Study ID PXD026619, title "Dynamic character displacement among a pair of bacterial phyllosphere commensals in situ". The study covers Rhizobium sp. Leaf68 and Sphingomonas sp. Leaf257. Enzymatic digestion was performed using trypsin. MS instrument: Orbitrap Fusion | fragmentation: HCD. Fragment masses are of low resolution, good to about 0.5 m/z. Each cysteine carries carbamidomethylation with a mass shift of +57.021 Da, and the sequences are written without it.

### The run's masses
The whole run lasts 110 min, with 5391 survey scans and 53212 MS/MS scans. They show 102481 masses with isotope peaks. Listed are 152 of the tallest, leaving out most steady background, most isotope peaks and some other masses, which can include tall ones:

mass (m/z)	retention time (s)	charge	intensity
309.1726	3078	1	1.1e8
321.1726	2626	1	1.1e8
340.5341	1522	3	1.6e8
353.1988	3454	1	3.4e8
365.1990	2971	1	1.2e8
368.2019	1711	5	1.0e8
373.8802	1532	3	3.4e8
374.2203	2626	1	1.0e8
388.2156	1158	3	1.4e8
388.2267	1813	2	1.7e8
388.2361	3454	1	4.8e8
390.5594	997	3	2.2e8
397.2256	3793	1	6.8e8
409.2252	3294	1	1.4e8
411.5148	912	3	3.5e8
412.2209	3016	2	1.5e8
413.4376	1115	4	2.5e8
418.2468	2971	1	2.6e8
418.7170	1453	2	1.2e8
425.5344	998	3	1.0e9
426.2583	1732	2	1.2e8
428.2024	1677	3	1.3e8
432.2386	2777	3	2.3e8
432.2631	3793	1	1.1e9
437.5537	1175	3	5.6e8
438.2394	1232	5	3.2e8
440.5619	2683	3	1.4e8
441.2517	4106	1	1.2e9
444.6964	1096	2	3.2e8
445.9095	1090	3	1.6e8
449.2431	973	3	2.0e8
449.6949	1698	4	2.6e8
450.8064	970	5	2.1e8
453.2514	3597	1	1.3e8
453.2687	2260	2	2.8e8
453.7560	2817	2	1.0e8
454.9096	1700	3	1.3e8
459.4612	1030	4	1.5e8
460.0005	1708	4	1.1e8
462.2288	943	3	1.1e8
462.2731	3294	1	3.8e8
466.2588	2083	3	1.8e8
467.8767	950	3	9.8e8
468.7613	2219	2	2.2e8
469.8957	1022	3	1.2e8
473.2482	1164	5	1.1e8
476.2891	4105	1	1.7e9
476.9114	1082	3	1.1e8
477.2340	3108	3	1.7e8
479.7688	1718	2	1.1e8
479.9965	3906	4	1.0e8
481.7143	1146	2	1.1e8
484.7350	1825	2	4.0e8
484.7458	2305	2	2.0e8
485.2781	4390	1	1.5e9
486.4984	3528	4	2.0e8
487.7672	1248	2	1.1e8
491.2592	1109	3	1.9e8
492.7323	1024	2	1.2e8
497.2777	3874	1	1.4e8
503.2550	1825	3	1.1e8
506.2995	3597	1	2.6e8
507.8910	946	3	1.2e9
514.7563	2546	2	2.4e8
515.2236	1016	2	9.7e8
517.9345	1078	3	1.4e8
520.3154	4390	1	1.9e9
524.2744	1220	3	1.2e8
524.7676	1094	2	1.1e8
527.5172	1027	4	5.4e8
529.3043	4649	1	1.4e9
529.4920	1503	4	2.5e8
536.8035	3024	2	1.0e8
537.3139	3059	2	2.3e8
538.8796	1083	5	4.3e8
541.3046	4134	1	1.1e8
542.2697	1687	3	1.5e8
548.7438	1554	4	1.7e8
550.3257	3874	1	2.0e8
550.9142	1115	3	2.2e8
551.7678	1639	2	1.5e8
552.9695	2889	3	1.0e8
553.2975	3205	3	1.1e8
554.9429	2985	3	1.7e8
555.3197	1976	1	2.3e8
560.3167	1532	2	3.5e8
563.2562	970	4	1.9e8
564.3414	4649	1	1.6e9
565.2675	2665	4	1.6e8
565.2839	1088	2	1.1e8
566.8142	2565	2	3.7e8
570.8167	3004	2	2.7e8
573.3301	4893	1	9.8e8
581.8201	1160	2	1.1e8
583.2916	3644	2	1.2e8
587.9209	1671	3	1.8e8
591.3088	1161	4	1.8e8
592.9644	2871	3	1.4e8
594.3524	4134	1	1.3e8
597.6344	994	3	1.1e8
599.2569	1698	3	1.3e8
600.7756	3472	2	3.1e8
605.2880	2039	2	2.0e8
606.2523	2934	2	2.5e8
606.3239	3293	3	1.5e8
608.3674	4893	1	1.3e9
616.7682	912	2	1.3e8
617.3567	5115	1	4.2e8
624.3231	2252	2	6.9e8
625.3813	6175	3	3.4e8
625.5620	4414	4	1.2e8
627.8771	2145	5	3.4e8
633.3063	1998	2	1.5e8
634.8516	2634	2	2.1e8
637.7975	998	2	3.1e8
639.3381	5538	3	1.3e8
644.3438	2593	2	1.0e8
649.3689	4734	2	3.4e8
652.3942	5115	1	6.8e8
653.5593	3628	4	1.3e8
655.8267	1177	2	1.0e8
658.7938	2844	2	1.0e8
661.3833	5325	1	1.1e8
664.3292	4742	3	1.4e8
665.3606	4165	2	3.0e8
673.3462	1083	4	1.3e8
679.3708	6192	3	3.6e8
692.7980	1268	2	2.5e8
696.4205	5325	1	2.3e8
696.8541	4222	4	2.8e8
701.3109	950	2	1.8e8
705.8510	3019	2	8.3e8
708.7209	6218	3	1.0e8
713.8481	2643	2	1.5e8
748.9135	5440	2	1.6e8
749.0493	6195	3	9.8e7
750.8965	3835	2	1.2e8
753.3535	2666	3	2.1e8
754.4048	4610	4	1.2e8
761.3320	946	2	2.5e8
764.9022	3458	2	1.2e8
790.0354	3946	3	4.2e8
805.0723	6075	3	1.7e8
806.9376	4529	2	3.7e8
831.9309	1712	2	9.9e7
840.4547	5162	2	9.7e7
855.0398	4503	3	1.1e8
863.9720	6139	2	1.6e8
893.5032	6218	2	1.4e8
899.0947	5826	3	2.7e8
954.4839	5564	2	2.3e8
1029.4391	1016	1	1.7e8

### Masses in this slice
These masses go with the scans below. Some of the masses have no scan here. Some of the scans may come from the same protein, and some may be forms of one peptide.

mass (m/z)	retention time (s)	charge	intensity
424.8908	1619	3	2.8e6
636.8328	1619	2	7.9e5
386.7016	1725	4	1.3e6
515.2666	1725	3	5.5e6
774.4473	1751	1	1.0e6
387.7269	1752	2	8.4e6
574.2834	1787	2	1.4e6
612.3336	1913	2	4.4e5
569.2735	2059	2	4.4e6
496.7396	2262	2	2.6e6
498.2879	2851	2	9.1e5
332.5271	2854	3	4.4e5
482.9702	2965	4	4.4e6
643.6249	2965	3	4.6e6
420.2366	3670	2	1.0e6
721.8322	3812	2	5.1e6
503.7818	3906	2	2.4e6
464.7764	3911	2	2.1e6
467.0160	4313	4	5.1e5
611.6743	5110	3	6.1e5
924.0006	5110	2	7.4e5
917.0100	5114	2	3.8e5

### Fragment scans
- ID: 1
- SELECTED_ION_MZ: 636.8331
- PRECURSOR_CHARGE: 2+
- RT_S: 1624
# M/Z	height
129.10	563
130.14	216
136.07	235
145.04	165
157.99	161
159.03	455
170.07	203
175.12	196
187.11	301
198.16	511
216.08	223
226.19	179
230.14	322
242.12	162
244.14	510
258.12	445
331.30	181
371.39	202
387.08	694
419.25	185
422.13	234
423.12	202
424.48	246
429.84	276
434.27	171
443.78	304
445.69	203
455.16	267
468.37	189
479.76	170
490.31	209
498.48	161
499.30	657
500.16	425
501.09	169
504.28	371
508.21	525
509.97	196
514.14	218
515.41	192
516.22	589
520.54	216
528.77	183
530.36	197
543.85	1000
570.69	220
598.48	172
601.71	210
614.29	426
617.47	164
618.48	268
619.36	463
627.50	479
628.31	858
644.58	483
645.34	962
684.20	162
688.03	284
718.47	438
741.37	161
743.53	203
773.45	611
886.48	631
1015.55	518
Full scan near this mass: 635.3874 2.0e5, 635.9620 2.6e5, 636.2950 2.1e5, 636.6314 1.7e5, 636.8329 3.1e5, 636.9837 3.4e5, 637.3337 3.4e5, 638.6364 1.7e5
Peak identities:
- 129.10: y1-H2O
- 226.19: y2-H2O
- 230.14: a2
- 244.14: y2
- 258.12: b2
- 331.30: y3
- 387.08: b3
- 443.78: y8 2+
- 508.21: y9 2+
- 515.41: b9 2+
- 516.22: y5
- 543.85: y10 2+
- 627.50: parent-H2O 2+
- 645.34: y6
- 773.45: y7
- 886.48: y8
- 1015.55: y9
Peptide matches:
  WAELKEGQSPK, probability 99%

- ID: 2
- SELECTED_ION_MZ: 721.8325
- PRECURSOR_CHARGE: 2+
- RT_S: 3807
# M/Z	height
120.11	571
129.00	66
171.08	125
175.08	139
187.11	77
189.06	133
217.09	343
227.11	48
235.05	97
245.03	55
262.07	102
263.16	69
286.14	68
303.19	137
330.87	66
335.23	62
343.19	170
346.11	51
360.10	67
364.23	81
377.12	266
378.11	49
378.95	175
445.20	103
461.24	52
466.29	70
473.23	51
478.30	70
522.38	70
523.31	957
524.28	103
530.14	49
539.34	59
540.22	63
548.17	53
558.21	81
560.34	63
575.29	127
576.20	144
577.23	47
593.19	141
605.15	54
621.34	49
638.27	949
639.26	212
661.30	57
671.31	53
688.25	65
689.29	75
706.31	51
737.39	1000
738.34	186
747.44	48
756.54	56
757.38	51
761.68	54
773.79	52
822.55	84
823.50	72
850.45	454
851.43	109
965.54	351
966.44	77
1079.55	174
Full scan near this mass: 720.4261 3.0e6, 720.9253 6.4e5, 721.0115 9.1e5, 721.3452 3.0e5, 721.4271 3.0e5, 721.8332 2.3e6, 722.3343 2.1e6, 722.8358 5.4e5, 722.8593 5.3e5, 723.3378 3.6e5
Peak identities:
- 120.11: F immonium
- 175.08: y1
- 189.06: a2
- 217.09: b2
- 286.14: y2-NH3
- 303.19: y2
- 346.11: b3-H2O
- 364.23: b3
- 461.24: b4-NH3
- 466.29: y3
- 478.30: b4
- 523.31: y4
- 524.28: y4 iso1
- 575.29: b5-H2O
- 576.20: b5-NH3
- 577.23: b5-NH3 iso1
- 593.19: b5
- 621.34: y5-NH3
- 638.27: y5
- 639.26: y5 iso1
- 671.31: y11 2+
- 688.25: b6-H2O
- 689.29: b6-NH3
- 706.31: b6
- 737.39: y6
- 738.34: y6 iso1
- 850.45: y7
- 851.43: y7 iso1
- 965.54: y8
- 966.44: y8 iso1
- 1079.55: y9
Peptide matches:
  TDFNDLVDGYQR, probability 99%

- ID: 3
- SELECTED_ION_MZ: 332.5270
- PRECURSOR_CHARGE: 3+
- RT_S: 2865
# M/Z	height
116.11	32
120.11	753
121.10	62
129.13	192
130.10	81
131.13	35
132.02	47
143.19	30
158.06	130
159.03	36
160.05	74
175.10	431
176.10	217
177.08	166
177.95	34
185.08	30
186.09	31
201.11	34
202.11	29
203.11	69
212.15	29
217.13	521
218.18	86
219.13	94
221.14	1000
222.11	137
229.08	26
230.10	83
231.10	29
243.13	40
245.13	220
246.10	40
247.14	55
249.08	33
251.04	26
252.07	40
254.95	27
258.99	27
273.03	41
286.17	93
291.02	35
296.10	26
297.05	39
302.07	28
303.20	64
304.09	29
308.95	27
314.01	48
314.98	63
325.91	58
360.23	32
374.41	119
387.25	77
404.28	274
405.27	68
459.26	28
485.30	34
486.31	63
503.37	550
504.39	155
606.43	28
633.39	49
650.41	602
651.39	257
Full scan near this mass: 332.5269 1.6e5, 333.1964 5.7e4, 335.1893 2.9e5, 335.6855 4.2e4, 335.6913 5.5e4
Peak identities:
- 120.11: F immonium
- 158.06: y1-NH3
- 175.10: y1
- 221.14: a2
- 249.08: b2
- 286.17: y2-NH3
- 303.20: y2
- 374.41: y6 2+
- 404.28: y3
- 405.27: y3 iso1
- 503.37: y4
- 504.39: y4 iso1
- 650.41: y5
- 651.39: y5 iso1
Peptide matches:
  TFPFVTKR, probability 90%

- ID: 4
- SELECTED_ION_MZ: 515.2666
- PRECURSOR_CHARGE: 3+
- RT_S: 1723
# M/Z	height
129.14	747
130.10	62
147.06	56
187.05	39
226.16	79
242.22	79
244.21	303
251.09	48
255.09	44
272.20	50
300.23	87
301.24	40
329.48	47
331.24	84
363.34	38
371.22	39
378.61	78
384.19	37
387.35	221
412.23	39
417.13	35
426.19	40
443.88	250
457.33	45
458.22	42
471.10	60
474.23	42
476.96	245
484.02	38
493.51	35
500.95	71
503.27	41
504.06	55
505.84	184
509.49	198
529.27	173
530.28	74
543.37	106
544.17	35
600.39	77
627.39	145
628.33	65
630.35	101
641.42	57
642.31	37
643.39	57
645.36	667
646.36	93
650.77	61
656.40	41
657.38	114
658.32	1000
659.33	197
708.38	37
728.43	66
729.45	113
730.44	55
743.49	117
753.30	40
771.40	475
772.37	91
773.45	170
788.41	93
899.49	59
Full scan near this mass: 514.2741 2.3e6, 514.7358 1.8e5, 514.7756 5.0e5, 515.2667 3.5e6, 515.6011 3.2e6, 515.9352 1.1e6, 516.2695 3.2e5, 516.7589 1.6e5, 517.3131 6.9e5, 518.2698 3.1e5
Compared with scan 1, this peptide measures about 271.13 Da heavier. Recurring here: that scan's y2, y3, y6, y7 and y8 2+. Moved by the same mass: scan 1's b2 to 529.27 (b4 here), b3 to 658.32 (b5 here).
Peak identities:
- 129.14: y1-H2O
- 147.06: y1
- 226.16: y2-H2O
- 244.21: y2
- 272.20: b2
- 331.24: y3
- 387.35: y7 2+
- 443.88: y8 2+
- 476.96: y12 3+
- 505.84: b8-H2O 2+
- 509.49: parent-H2O 3+
- 529.27: b4
- 530.28: b4 iso1
- 543.37: b9 2+
- 627.39: y6-H2O
- 630.35: a5
- 645.36: y6
- 646.36: y6 iso1
- 658.32: b5
- 659.33: b5 iso1
- 771.40: b6
- 772.37: b6 iso1
- 773.45: y7
- 899.49: b7
Peptide matches:
  DRWAELKEGQSPK, probability 99%

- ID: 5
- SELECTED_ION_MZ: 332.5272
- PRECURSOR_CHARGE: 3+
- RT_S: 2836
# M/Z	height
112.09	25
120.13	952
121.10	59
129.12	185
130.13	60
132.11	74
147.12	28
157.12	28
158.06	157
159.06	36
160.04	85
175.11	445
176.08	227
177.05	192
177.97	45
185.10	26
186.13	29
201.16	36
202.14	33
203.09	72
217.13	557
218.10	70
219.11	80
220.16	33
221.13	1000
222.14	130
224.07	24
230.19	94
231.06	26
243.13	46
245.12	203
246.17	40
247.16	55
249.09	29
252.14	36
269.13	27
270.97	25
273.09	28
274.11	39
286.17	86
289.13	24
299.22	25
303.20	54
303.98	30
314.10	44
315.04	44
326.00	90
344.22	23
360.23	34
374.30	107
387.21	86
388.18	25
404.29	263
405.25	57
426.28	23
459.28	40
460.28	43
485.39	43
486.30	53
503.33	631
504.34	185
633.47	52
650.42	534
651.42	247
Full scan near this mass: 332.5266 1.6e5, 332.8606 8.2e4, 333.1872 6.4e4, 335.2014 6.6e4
Same precursor as scan 3 and at about the same time. Shared peaks include that scan's b2, y1, y2, y3, y4, y5 and y6 2+.
Peak identities:
- 120.13: F immonium
- 158.06: y1-NH3
- 175.11: y1
- 221.13: a2
- 249.09: b2
- 286.17: y2-NH3
- 303.20: y2
- 326.00: y5 2+
- 374.30: y6 2+
- 387.21: y3-NH3
- 388.18: y3-NH3 iso1
- 404.29: y3
- 405.25: y3 iso1
- 503.33: y4
- 504.34: y4 iso1
- 650.42: y5
- 651.42: y5 iso1
Peptide matches:
  TFPFVTKR, probability 90%

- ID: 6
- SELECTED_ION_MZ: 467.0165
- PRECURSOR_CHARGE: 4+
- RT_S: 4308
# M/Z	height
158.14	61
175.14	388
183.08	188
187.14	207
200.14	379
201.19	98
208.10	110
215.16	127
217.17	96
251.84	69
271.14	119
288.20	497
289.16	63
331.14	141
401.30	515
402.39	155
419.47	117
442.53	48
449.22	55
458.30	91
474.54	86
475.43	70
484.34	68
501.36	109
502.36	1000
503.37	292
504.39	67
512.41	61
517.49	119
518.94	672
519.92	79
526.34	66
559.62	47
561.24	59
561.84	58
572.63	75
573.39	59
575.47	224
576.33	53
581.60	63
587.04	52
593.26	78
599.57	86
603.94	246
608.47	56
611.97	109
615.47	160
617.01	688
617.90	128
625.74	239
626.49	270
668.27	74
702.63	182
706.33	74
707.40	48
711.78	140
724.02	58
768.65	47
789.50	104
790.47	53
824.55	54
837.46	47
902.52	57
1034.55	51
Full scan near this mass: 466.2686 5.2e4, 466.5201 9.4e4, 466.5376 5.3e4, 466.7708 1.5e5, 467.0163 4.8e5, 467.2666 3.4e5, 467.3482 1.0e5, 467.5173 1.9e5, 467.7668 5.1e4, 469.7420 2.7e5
Peak identities:
- 158.14: y1-NH3
- 175.14: y1
- 183.08: b2-NH3
- 200.14: b2
- 251.84: y4 2+
- 271.14: y2-NH3
- 288.20: y2
- 331.14: b3
- 401.30: y3
- 402.39: y3 iso1
- 484.34: y4-H2O
- 502.36: y4
- 503.37: y4 iso1
- 518.94: b9 2+
- 575.47: b10 2+
- 599.57: y10 2+
- 615.47: y5
- 617.01: b11-H2O 2+
- 625.74: b11 2+
- 668.27: b6
- 702.63: y12-H2O 2+
- 711.78: y12 2+
- 724.02: b13-H2O 2+
- 789.50: b14 2+
Peptide matches:
  AQMLSHRPDLTITLLR, probability 99%

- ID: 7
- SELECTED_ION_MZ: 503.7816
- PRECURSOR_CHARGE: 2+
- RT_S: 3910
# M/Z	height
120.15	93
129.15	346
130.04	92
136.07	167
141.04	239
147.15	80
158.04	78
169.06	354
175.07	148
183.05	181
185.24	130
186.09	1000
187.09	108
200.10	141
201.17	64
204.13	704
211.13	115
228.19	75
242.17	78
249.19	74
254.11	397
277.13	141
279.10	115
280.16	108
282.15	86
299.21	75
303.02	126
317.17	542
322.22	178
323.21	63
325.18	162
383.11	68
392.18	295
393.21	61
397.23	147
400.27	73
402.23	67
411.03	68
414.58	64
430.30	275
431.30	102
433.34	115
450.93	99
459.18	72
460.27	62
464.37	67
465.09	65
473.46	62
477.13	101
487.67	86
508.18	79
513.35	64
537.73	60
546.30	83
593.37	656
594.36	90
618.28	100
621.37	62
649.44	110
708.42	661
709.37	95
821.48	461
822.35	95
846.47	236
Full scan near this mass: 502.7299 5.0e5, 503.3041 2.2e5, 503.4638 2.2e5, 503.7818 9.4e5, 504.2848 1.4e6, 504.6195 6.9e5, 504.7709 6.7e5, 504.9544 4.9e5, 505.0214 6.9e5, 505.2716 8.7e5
Peak identities:
- 129.15: y1-H2O
- 136.07: Y immonium
- 147.15: y1
- 158.04: a2
- 169.06: b2-NH3
- 186.09: b2
- 204.13: y2
- 282.15: b3-NH3
- 317.17: y3
- 397.23: b4-NH3
- 430.30: y4
- 431.30: y4 iso1
- 593.37: y5
- 594.36: y5 iso1
- 708.42: y6
- 709.37: y6 iso1
- 821.48: y7
- 822.35: y7 iso1
Peptide matches:
  ANLDYLLGK, probability 99%

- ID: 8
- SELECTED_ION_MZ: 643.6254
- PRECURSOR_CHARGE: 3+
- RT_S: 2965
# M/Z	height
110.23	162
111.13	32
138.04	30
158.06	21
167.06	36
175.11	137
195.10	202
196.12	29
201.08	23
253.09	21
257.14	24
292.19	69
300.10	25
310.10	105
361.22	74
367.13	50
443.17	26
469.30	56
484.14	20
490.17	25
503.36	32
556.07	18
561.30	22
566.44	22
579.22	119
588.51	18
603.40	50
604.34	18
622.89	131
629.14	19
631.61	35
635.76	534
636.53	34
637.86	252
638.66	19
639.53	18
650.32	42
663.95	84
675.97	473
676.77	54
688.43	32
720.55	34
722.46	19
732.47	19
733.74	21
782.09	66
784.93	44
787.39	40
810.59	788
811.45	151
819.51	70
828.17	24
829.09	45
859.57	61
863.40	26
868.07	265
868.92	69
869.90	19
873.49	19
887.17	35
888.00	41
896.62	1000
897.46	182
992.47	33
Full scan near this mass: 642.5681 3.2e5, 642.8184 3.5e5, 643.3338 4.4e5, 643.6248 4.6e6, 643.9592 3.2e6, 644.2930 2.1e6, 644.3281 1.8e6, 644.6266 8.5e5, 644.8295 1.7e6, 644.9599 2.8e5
Peak identities:
- 158.06: y1-NH3
- 167.06: a2
- 175.11: y1
- 195.10: b2
- 257.14: y2-NH3
- 292.19: b3-H2O
- 310.10: b3
- 361.22: y3
- 367.13: b4
- 469.30: b9 2+
- 490.17: y4
- 561.30: b6-H2O
- 579.22: b6
- 603.40: y5
- 604.34: y5 iso1
- 637.86: parent-H2O 3+
- 650.32: b7
- 663.95: b12 2+
- 675.97: y11 2+
- 720.55: b13 2+
- 782.09: y13 2+
- 784.93: b14 2+
- 810.59: y14 2+
- 863.40: y7
- 868.07: y15 2+
- 896.62: y16 2+
- 992.47: y8
Peptide matches:
  HGDGPDAMREMELESVR, probability 99%

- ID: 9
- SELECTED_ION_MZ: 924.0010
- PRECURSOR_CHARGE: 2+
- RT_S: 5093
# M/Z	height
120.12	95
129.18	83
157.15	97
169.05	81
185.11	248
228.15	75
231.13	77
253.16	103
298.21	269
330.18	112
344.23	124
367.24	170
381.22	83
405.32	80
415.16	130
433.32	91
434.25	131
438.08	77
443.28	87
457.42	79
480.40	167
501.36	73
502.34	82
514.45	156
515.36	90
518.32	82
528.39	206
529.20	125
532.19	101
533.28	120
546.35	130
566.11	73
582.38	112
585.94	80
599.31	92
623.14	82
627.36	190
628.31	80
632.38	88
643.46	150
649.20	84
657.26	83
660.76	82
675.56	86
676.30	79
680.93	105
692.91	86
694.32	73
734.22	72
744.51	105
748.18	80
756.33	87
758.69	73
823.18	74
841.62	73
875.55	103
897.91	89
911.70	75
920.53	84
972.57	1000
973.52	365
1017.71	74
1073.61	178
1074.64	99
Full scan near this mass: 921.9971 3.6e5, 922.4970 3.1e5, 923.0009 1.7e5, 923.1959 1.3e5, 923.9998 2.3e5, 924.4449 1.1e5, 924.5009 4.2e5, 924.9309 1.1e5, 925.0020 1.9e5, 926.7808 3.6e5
Peak identities:
- 120.12: F immonium
- 157.15: a2 or y1-H2O
- 185.11: b2
- 298.21: b3
- 434.25: y4
- 518.32: a5
- 528.39: b5-H2O or y11-H2O 2+
- 533.28: y5
- 546.35: b5
- 627.36: b6-H2O
- 628.31: b6-H2O iso1
- 632.38: y6
- 823.18: y16-H2O 2+
- 875.55: b8 or y9
- 972.57: y10
- 973.52: y10 iso1
- 1073.61: y11
- 1074.64: y11 iso1
Peptide matches:
  ALLFTVETPGGEVVGTTR, probability 99%

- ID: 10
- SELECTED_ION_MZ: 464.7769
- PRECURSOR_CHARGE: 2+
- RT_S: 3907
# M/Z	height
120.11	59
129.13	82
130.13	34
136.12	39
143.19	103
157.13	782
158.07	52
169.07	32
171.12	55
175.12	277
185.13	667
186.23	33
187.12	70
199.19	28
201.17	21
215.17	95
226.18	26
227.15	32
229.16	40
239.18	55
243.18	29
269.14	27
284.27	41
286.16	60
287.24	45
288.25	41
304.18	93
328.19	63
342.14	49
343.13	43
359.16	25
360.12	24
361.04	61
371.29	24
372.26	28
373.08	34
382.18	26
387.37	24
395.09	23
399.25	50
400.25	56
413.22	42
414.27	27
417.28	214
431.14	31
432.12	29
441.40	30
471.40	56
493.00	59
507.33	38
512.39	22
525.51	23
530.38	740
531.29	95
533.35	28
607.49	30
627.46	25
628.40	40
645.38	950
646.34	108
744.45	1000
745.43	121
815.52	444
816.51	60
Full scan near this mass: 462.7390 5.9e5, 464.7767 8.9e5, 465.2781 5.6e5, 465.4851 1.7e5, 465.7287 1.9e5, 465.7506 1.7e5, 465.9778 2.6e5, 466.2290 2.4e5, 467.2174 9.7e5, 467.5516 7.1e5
Peak identities:
- 157.13: a2
- 175.12: y1
- 185.13: b2
- 284.27: b3
- 286.16: y2-H2O
- 304.18: y2
- 371.29: a4
- 400.25: y3-NH3
- 417.28: y3
- 530.38: y4
- 531.29: y4 iso1
- 607.49: b6-H2O
- 627.46: y5-H2O
- 645.38: y5
- 646.34: y5 iso1
- 744.45: y6
- 745.43: y6 iso1
- 815.52: y7
- 816.51: y7 iso1
Peptide matches:
  LAVDLLER, probability 99%

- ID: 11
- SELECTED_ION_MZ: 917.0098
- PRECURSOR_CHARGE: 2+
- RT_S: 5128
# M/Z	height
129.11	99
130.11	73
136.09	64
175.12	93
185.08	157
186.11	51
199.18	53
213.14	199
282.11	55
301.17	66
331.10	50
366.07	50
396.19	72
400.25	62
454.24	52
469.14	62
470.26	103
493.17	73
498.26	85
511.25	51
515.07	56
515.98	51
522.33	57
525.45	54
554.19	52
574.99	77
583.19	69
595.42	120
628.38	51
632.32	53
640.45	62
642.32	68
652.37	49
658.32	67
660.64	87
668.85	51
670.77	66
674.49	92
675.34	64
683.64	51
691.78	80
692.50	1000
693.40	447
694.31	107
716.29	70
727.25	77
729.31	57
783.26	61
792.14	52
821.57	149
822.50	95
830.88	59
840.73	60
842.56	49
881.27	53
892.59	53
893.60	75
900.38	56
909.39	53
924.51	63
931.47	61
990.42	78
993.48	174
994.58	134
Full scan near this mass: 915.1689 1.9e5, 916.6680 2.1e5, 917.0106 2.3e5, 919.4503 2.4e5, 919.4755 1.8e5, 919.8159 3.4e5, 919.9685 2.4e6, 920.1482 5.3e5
Peak identities:
- 175.12: y1
- 185.08: a2
- 213.14: b2
- 470.26: a5
- 498.26: b5 or y4
- 595.42: y5
- 674.49: y6-H2O
- 692.50: y6
- 693.40: y6 iso1
- 821.57: y7
- 822.50: y7 iso1
- 892.59: y8
- 924.51: b9-NH3
- 993.48: y9
- 994.58: y9 iso1
Peptide matches:
  VLIDGQDVTAEPPPLLR, probability 99%

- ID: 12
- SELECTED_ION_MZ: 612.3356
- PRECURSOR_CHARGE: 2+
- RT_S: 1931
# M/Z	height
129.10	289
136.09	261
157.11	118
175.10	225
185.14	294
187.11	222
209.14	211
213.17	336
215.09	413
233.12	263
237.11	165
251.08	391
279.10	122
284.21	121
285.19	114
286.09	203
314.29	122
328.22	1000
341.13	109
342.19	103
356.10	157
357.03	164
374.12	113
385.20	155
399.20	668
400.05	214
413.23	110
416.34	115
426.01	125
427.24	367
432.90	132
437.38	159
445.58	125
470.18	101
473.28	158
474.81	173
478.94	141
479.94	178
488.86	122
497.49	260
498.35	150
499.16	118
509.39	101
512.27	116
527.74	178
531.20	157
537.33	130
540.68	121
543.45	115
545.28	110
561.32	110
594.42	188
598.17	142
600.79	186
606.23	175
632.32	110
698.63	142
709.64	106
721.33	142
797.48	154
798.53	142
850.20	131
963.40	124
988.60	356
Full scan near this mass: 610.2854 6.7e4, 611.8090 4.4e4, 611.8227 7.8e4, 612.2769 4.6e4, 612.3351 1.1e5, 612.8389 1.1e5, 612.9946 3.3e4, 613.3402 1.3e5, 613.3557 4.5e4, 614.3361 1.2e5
Peak identities: nothing assigned
Peptide matches: unidentified

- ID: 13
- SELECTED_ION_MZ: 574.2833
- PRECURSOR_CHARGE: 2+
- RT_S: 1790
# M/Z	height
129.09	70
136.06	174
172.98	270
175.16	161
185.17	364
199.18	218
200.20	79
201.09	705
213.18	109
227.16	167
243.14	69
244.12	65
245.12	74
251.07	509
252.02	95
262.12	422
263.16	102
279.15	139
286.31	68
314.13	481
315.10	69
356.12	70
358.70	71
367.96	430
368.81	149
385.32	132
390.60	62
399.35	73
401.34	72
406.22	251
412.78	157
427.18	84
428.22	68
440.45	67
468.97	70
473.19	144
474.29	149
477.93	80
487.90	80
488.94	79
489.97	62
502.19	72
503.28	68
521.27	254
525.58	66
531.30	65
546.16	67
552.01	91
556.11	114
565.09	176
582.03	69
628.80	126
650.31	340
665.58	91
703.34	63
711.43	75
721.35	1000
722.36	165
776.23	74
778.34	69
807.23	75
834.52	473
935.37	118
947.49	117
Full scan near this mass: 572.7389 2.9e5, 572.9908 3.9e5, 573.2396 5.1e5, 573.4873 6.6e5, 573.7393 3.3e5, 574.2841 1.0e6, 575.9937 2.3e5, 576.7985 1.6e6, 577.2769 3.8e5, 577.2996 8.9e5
Peak identities:
- 172.98: a2
- 175.16: y1
- 201.09: b2
- 245.12: y2-NH3
- 262.12: y2
- 286.31: a3
- 314.13: b3
- 399.35: a4
- 406.22: y4
- 427.18: b4
- 474.29: y9 2+
- 521.27: y5
- 650.31: y6
- 703.34: y7-H2O
- 721.35: y7
- 722.36: y7 iso1
- 834.52: y8
- 947.49: y9
Peptide matches:
  AELLAEDGSSR, probability 99%

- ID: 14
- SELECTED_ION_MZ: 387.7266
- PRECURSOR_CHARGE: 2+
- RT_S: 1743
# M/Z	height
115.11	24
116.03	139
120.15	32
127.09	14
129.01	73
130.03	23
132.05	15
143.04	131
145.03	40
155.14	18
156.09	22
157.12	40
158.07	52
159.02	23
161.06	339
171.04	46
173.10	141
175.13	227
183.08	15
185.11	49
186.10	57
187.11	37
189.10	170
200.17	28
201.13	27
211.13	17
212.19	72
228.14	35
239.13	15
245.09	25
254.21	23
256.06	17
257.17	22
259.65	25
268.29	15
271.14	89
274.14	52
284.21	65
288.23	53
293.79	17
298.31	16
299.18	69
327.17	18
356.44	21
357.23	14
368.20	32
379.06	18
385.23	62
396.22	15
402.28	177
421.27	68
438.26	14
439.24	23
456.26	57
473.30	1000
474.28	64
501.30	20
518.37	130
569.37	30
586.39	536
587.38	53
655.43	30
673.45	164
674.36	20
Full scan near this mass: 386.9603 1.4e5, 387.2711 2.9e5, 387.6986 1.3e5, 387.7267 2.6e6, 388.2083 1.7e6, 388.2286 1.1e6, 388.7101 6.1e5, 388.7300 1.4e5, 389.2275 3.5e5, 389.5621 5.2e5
Peak identities:
- 157.12: y1-H2O
- 158.07: y1-NH3
- 161.06: a2
- 171.04: b2-H2O
- 175.13: y1
- 189.10: b2
- 271.14: y2-NH3
- 274.14: a3
- 284.21: b3-H2O
- 288.23: y2
- 385.23: y3-NH3
- 402.28: y3
- 456.26: y4-NH3
- 473.30: y4
- 474.28: y4 iso1
- 569.37: y5-NH3
- 586.39: y5
- 587.38: y5 iso1
- 655.43: y6-H2O
- 673.45: y6
- 674.36: y6 iso1
Peptide matches:
  TSIANLR, probability 99%

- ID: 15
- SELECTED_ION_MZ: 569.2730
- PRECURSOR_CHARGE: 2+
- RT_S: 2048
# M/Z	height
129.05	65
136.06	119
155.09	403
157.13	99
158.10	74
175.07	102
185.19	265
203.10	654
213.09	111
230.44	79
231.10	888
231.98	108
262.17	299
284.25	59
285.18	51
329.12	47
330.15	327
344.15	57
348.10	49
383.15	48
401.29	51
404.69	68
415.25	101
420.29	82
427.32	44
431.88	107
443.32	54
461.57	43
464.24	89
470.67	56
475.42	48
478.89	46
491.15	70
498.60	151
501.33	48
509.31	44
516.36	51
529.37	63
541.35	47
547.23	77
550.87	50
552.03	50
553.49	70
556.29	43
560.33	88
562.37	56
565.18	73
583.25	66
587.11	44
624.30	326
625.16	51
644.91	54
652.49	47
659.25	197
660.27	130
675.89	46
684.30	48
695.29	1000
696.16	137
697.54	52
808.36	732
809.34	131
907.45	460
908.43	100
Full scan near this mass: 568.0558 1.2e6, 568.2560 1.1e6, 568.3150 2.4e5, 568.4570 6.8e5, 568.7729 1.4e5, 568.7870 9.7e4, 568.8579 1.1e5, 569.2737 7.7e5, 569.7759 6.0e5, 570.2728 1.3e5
Peak identities:
- 157.13: y1-H2O
- 175.07: y1
- 203.10: a2
- 213.09: b2-H2O
- 231.10: b2
- 262.17: y2
- 330.15: b3
- 404.69: y7 2+
- 415.25: a4
- 443.32: b4
- 464.24: y4
- 560.33: parent-H2O 2+
- 624.30: y5
- 625.16: y5 iso1
- 695.29: y6
- 696.16: y6 iso1
- 808.36: y7
- 809.34: y7 iso1
- 907.45: y8
- 908.43: y8 iso1
Peptide matches:
  VMVIACSDSR, probability 99%

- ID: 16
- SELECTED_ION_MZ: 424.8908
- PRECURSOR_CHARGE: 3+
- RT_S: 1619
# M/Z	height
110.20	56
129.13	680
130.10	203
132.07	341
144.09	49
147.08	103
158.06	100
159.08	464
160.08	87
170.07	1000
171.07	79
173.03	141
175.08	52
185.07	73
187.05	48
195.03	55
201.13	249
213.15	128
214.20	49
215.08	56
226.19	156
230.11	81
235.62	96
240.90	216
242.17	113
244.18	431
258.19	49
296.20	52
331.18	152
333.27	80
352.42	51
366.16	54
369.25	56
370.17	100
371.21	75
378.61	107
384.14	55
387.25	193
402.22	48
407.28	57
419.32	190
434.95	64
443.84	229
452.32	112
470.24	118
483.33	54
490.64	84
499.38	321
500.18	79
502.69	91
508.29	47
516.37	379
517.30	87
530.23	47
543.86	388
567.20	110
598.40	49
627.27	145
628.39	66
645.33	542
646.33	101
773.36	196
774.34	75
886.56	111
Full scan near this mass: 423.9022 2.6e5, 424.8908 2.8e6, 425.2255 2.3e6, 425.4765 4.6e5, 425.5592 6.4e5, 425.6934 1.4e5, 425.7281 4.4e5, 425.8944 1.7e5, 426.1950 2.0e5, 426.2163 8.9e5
Same neutral mass as scan 1, at another charge and at about the same time. The peaks in common include that scan's y3, y5, y6, y7, y8, y8 2+, y9 2+ and y10 2+.
Peak identities:
- 129.13: y1-H2O
- 147.08: y1
- 159.08: W immonium
- 226.19: y2-H2O
- 230.11: a2 or y4 2+
- 244.18: y2
- 258.19: b2
- 331.18: y3
- 369.25: b3-H2O
- 370.17: b6-H2O 2+ or b3-NH3
- 387.25: b3 or y7 2+
- 443.84: y8 2+
- 508.29: y9 2+
- 516.37: y5
- 517.30: y5 iso1
- 543.86: y10 2+
- 645.33: y6
- 646.33: y6 iso1
- 773.36: y7
- 774.34: y7 iso1
- 886.56: y8
Peptide matches:
  WAELKEGQSPK, probability 99%

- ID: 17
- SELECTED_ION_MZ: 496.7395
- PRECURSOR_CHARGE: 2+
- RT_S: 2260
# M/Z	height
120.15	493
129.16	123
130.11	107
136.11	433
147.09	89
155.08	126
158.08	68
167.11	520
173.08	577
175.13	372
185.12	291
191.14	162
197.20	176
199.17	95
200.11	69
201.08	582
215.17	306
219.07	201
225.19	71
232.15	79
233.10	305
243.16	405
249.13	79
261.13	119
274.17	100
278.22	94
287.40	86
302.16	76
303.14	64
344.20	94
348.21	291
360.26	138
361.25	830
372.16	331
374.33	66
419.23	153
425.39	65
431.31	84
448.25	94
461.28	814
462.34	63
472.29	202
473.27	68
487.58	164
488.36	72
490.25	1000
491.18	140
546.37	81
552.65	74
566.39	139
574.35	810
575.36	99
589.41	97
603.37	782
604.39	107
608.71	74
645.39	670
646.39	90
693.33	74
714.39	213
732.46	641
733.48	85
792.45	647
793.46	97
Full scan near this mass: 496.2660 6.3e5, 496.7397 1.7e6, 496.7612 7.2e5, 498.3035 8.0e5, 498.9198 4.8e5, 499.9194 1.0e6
Compared with scan 8, this peptide measures about 936.39 Da lighter. Shared peaks include that scan's y1, y3, y4 and y5.
Peak identities:
- 158.08: y1-NH3
- 175.13: y1
- 233.10: a2
- 243.16: b2-H2O
- 261.13: b2
- 274.17: y2
- 302.16: y5 2+
- 344.20: y3-NH3
- 361.25: y3
- 372.16: b3-H2O
- 472.29: y4-H2O
- 490.25: y4
- 491.18: y4 iso1
- 603.37: y5
- 604.39: y5 iso1
- 714.39: y6-H2O
- 732.46: y6
- 733.48: y6 iso1
Peptide matches:
  EMELESVR, probability 98%

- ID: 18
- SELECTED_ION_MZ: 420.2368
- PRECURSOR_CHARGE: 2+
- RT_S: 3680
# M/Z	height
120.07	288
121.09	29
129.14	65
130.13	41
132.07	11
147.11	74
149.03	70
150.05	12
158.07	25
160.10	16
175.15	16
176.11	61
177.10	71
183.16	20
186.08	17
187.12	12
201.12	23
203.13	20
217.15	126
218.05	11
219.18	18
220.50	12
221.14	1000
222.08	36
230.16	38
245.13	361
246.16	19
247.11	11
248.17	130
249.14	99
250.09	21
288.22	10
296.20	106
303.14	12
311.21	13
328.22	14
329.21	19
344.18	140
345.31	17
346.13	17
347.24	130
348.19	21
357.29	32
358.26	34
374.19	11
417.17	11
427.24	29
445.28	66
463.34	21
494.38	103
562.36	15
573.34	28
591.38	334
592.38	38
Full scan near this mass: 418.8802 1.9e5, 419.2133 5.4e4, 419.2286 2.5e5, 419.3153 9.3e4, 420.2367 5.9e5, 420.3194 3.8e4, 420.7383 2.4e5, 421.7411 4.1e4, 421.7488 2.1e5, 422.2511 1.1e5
Compared with scan 3, the neutral mass is about 156.10 Da lighter. Shared peaks include scan 3's b2. Shifted by that mass, divided by the ion's charge: that scan's y2 to 147.11 (y1 here), y3 to 248.17 (y2 here), y4 to 347.24 (y3 here), y5 to 494.38 (y4 here), y6 2+ to 296.20 (y5 2+ here).
Peak identities:
- 120.07: F immonium
- 129.14: y1-H2O
- 147.11: y1
- 221.14: a2
- 230.16: y2-H2O
- 248.17: y2
- 249.14: b2
- 296.20: y5 2+
- 347.24: y3
- 494.38: y4
- 573.34: y5-H2O
- 591.38: y5
- 592.38: b5
Peptide matches:
  TFPFVTK, probability 99%

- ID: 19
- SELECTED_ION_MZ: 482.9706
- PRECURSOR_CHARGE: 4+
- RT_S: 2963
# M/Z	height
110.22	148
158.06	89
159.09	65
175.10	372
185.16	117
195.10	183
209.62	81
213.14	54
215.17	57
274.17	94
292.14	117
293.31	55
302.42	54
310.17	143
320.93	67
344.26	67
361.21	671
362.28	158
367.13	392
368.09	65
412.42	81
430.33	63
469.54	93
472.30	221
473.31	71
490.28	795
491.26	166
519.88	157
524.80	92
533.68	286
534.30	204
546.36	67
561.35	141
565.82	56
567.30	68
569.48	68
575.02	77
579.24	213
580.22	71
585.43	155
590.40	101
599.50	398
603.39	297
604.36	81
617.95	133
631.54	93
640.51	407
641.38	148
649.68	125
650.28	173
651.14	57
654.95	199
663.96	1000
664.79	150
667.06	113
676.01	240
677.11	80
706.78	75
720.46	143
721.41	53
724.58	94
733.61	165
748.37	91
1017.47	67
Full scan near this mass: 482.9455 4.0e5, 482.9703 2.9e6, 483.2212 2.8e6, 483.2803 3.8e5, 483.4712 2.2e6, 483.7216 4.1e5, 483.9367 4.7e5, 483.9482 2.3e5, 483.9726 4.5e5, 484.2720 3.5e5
Same neutral mass as scan 8, in a different charge state and at about the same time. Shared peaks include scan 8's b9 2+, b12 2+, b13 2+, y1, y3, y4, y5 and y11 2+.
Peak identities:
- 158.06: y1-NH3
- 175.10: y1
- 195.10: b2
- 274.17: y2
- 292.14: b3-H2O
- 302.42: y5 2+
- 310.17: b3
- 344.26: y3-NH3
- 361.21: y3
- 362.28: y3 iso1
- 367.13: b4
- 368.09: b4 iso1
- 469.54: b9 2+
- 472.30: y4-H2O
- 490.28: y4
- 491.26: y4 iso1
- 524.80: b10-H2O 2+
- 533.68: b10 2+
- 565.82: y9-H2O 2+
- 575.02: y9 2+
- 579.24: b6
- 580.22: b6 iso1
- 590.40: b11-H2O 2+
- 599.50: b11 2+
- 603.39: y5
- 604.36: y5 iso1
- 640.51: y10 2+
- 650.28: b7
- 651.14: b7 iso1
- 654.95: b12-H2O 2+
- 663.96: b12 2+
- 676.01: y11 2+
- 720.46: b13 2+
- 733.61: y12 2+
Peptide matches:
  HGDGPDAMREMELESVR, probability 99%

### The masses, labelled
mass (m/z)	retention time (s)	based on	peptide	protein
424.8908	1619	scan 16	WAELKEGQSPK	Carbonic anhydrase (A0ABU5LL14)
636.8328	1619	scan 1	WAELKEGQSPK	Carbonic anhydrase (A0ABU5LL14)
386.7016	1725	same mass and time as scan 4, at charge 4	DRWAELKEGQSPK	Carbonic anhydrase (A0ABU5LL14)
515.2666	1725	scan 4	DRWAELKEGQSPK	Carbonic anhydrase (A0ABU5LL14)
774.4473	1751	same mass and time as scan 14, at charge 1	TSIANLR	Carbonic anhydrase (A0ABU5LL14)
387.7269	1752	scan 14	TSIANLR	Carbonic anhydrase (A0ABU5LL14)
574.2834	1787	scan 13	AELLAEDGSSR	hemC
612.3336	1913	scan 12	unknown	-
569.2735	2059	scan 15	VMVIACSDSR	Carbonic anhydrase (A0ABU5LL14)
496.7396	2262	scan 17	EMELESVR	Carbonic anhydrase (A0ABU5LL14)
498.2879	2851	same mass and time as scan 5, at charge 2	TFPFVTKR	Carbonic anhydrase (A0ABU5LL14)
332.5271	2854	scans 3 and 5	TFPFVTKR	Carbonic anhydrase (A0ABU5LL14)
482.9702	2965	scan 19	HGDGPDAMREMELESVR	Carbonic anhydrase (A0ABU5LL14)
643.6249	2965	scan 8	HGDGPDAMREMELESVR	Carbonic anhydrase (A0ABU5LL14)
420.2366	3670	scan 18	TFPFVTK	Carbonic anhydrase (A0ABU5LL14)
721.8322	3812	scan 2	TDFNDLVDGYQR	Carbonic anhydrase (A0ABU5LL14)
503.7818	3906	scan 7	ANLDYLLGK	GNAT family N-acetyltransferase (A0A7Y7QS93)
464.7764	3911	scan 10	LAVDLLER	hemC
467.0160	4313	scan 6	AQMLSHRPDLTITLLR	hemC
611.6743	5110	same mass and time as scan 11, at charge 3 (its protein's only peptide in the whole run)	VLIDGQDVTAEPPPLLR	ATP-binding cassette domain-containing protein (A0ABU5LM43) (rests on one peptide)
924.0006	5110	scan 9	ALLFTVETPGGEVVGTTR	a variant or close relative of GNAT family N-acetyltransferase (A0A7Y7QS93)
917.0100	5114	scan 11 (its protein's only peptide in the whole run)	VLIDGQDVTAEPPPLLR	ATP-binding cassette domain-containing protein (A0ABU5LM43) (rests on one peptide)

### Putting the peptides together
- Scans 1, 2, 3, 4, 5, 8, 14, 15, 16, 17, 18 and 19: 9 peptides of Carbonic anhydrase (N4G62_01090, A0ABU5LL14, Sphingomonas sanguinis). These scans cover residues 2-13, 24-46 and 146-177 of its 216 residues.
- Scans 6, 10 and 13: 3 peptides of Porphobilinogen deaminase (hemC, A0ABU5LR88, Sphingomonas sanguinis). These scans cover residues 132-147, 257-267 and 284-291 of its 303 residues.
- Scans 7 and 9: 2 peptides of GNAT family N-acetyltransferase (HKX05_03000, A0A7Y7QS93, Sphingomonas sanguinis) or of its close relatives.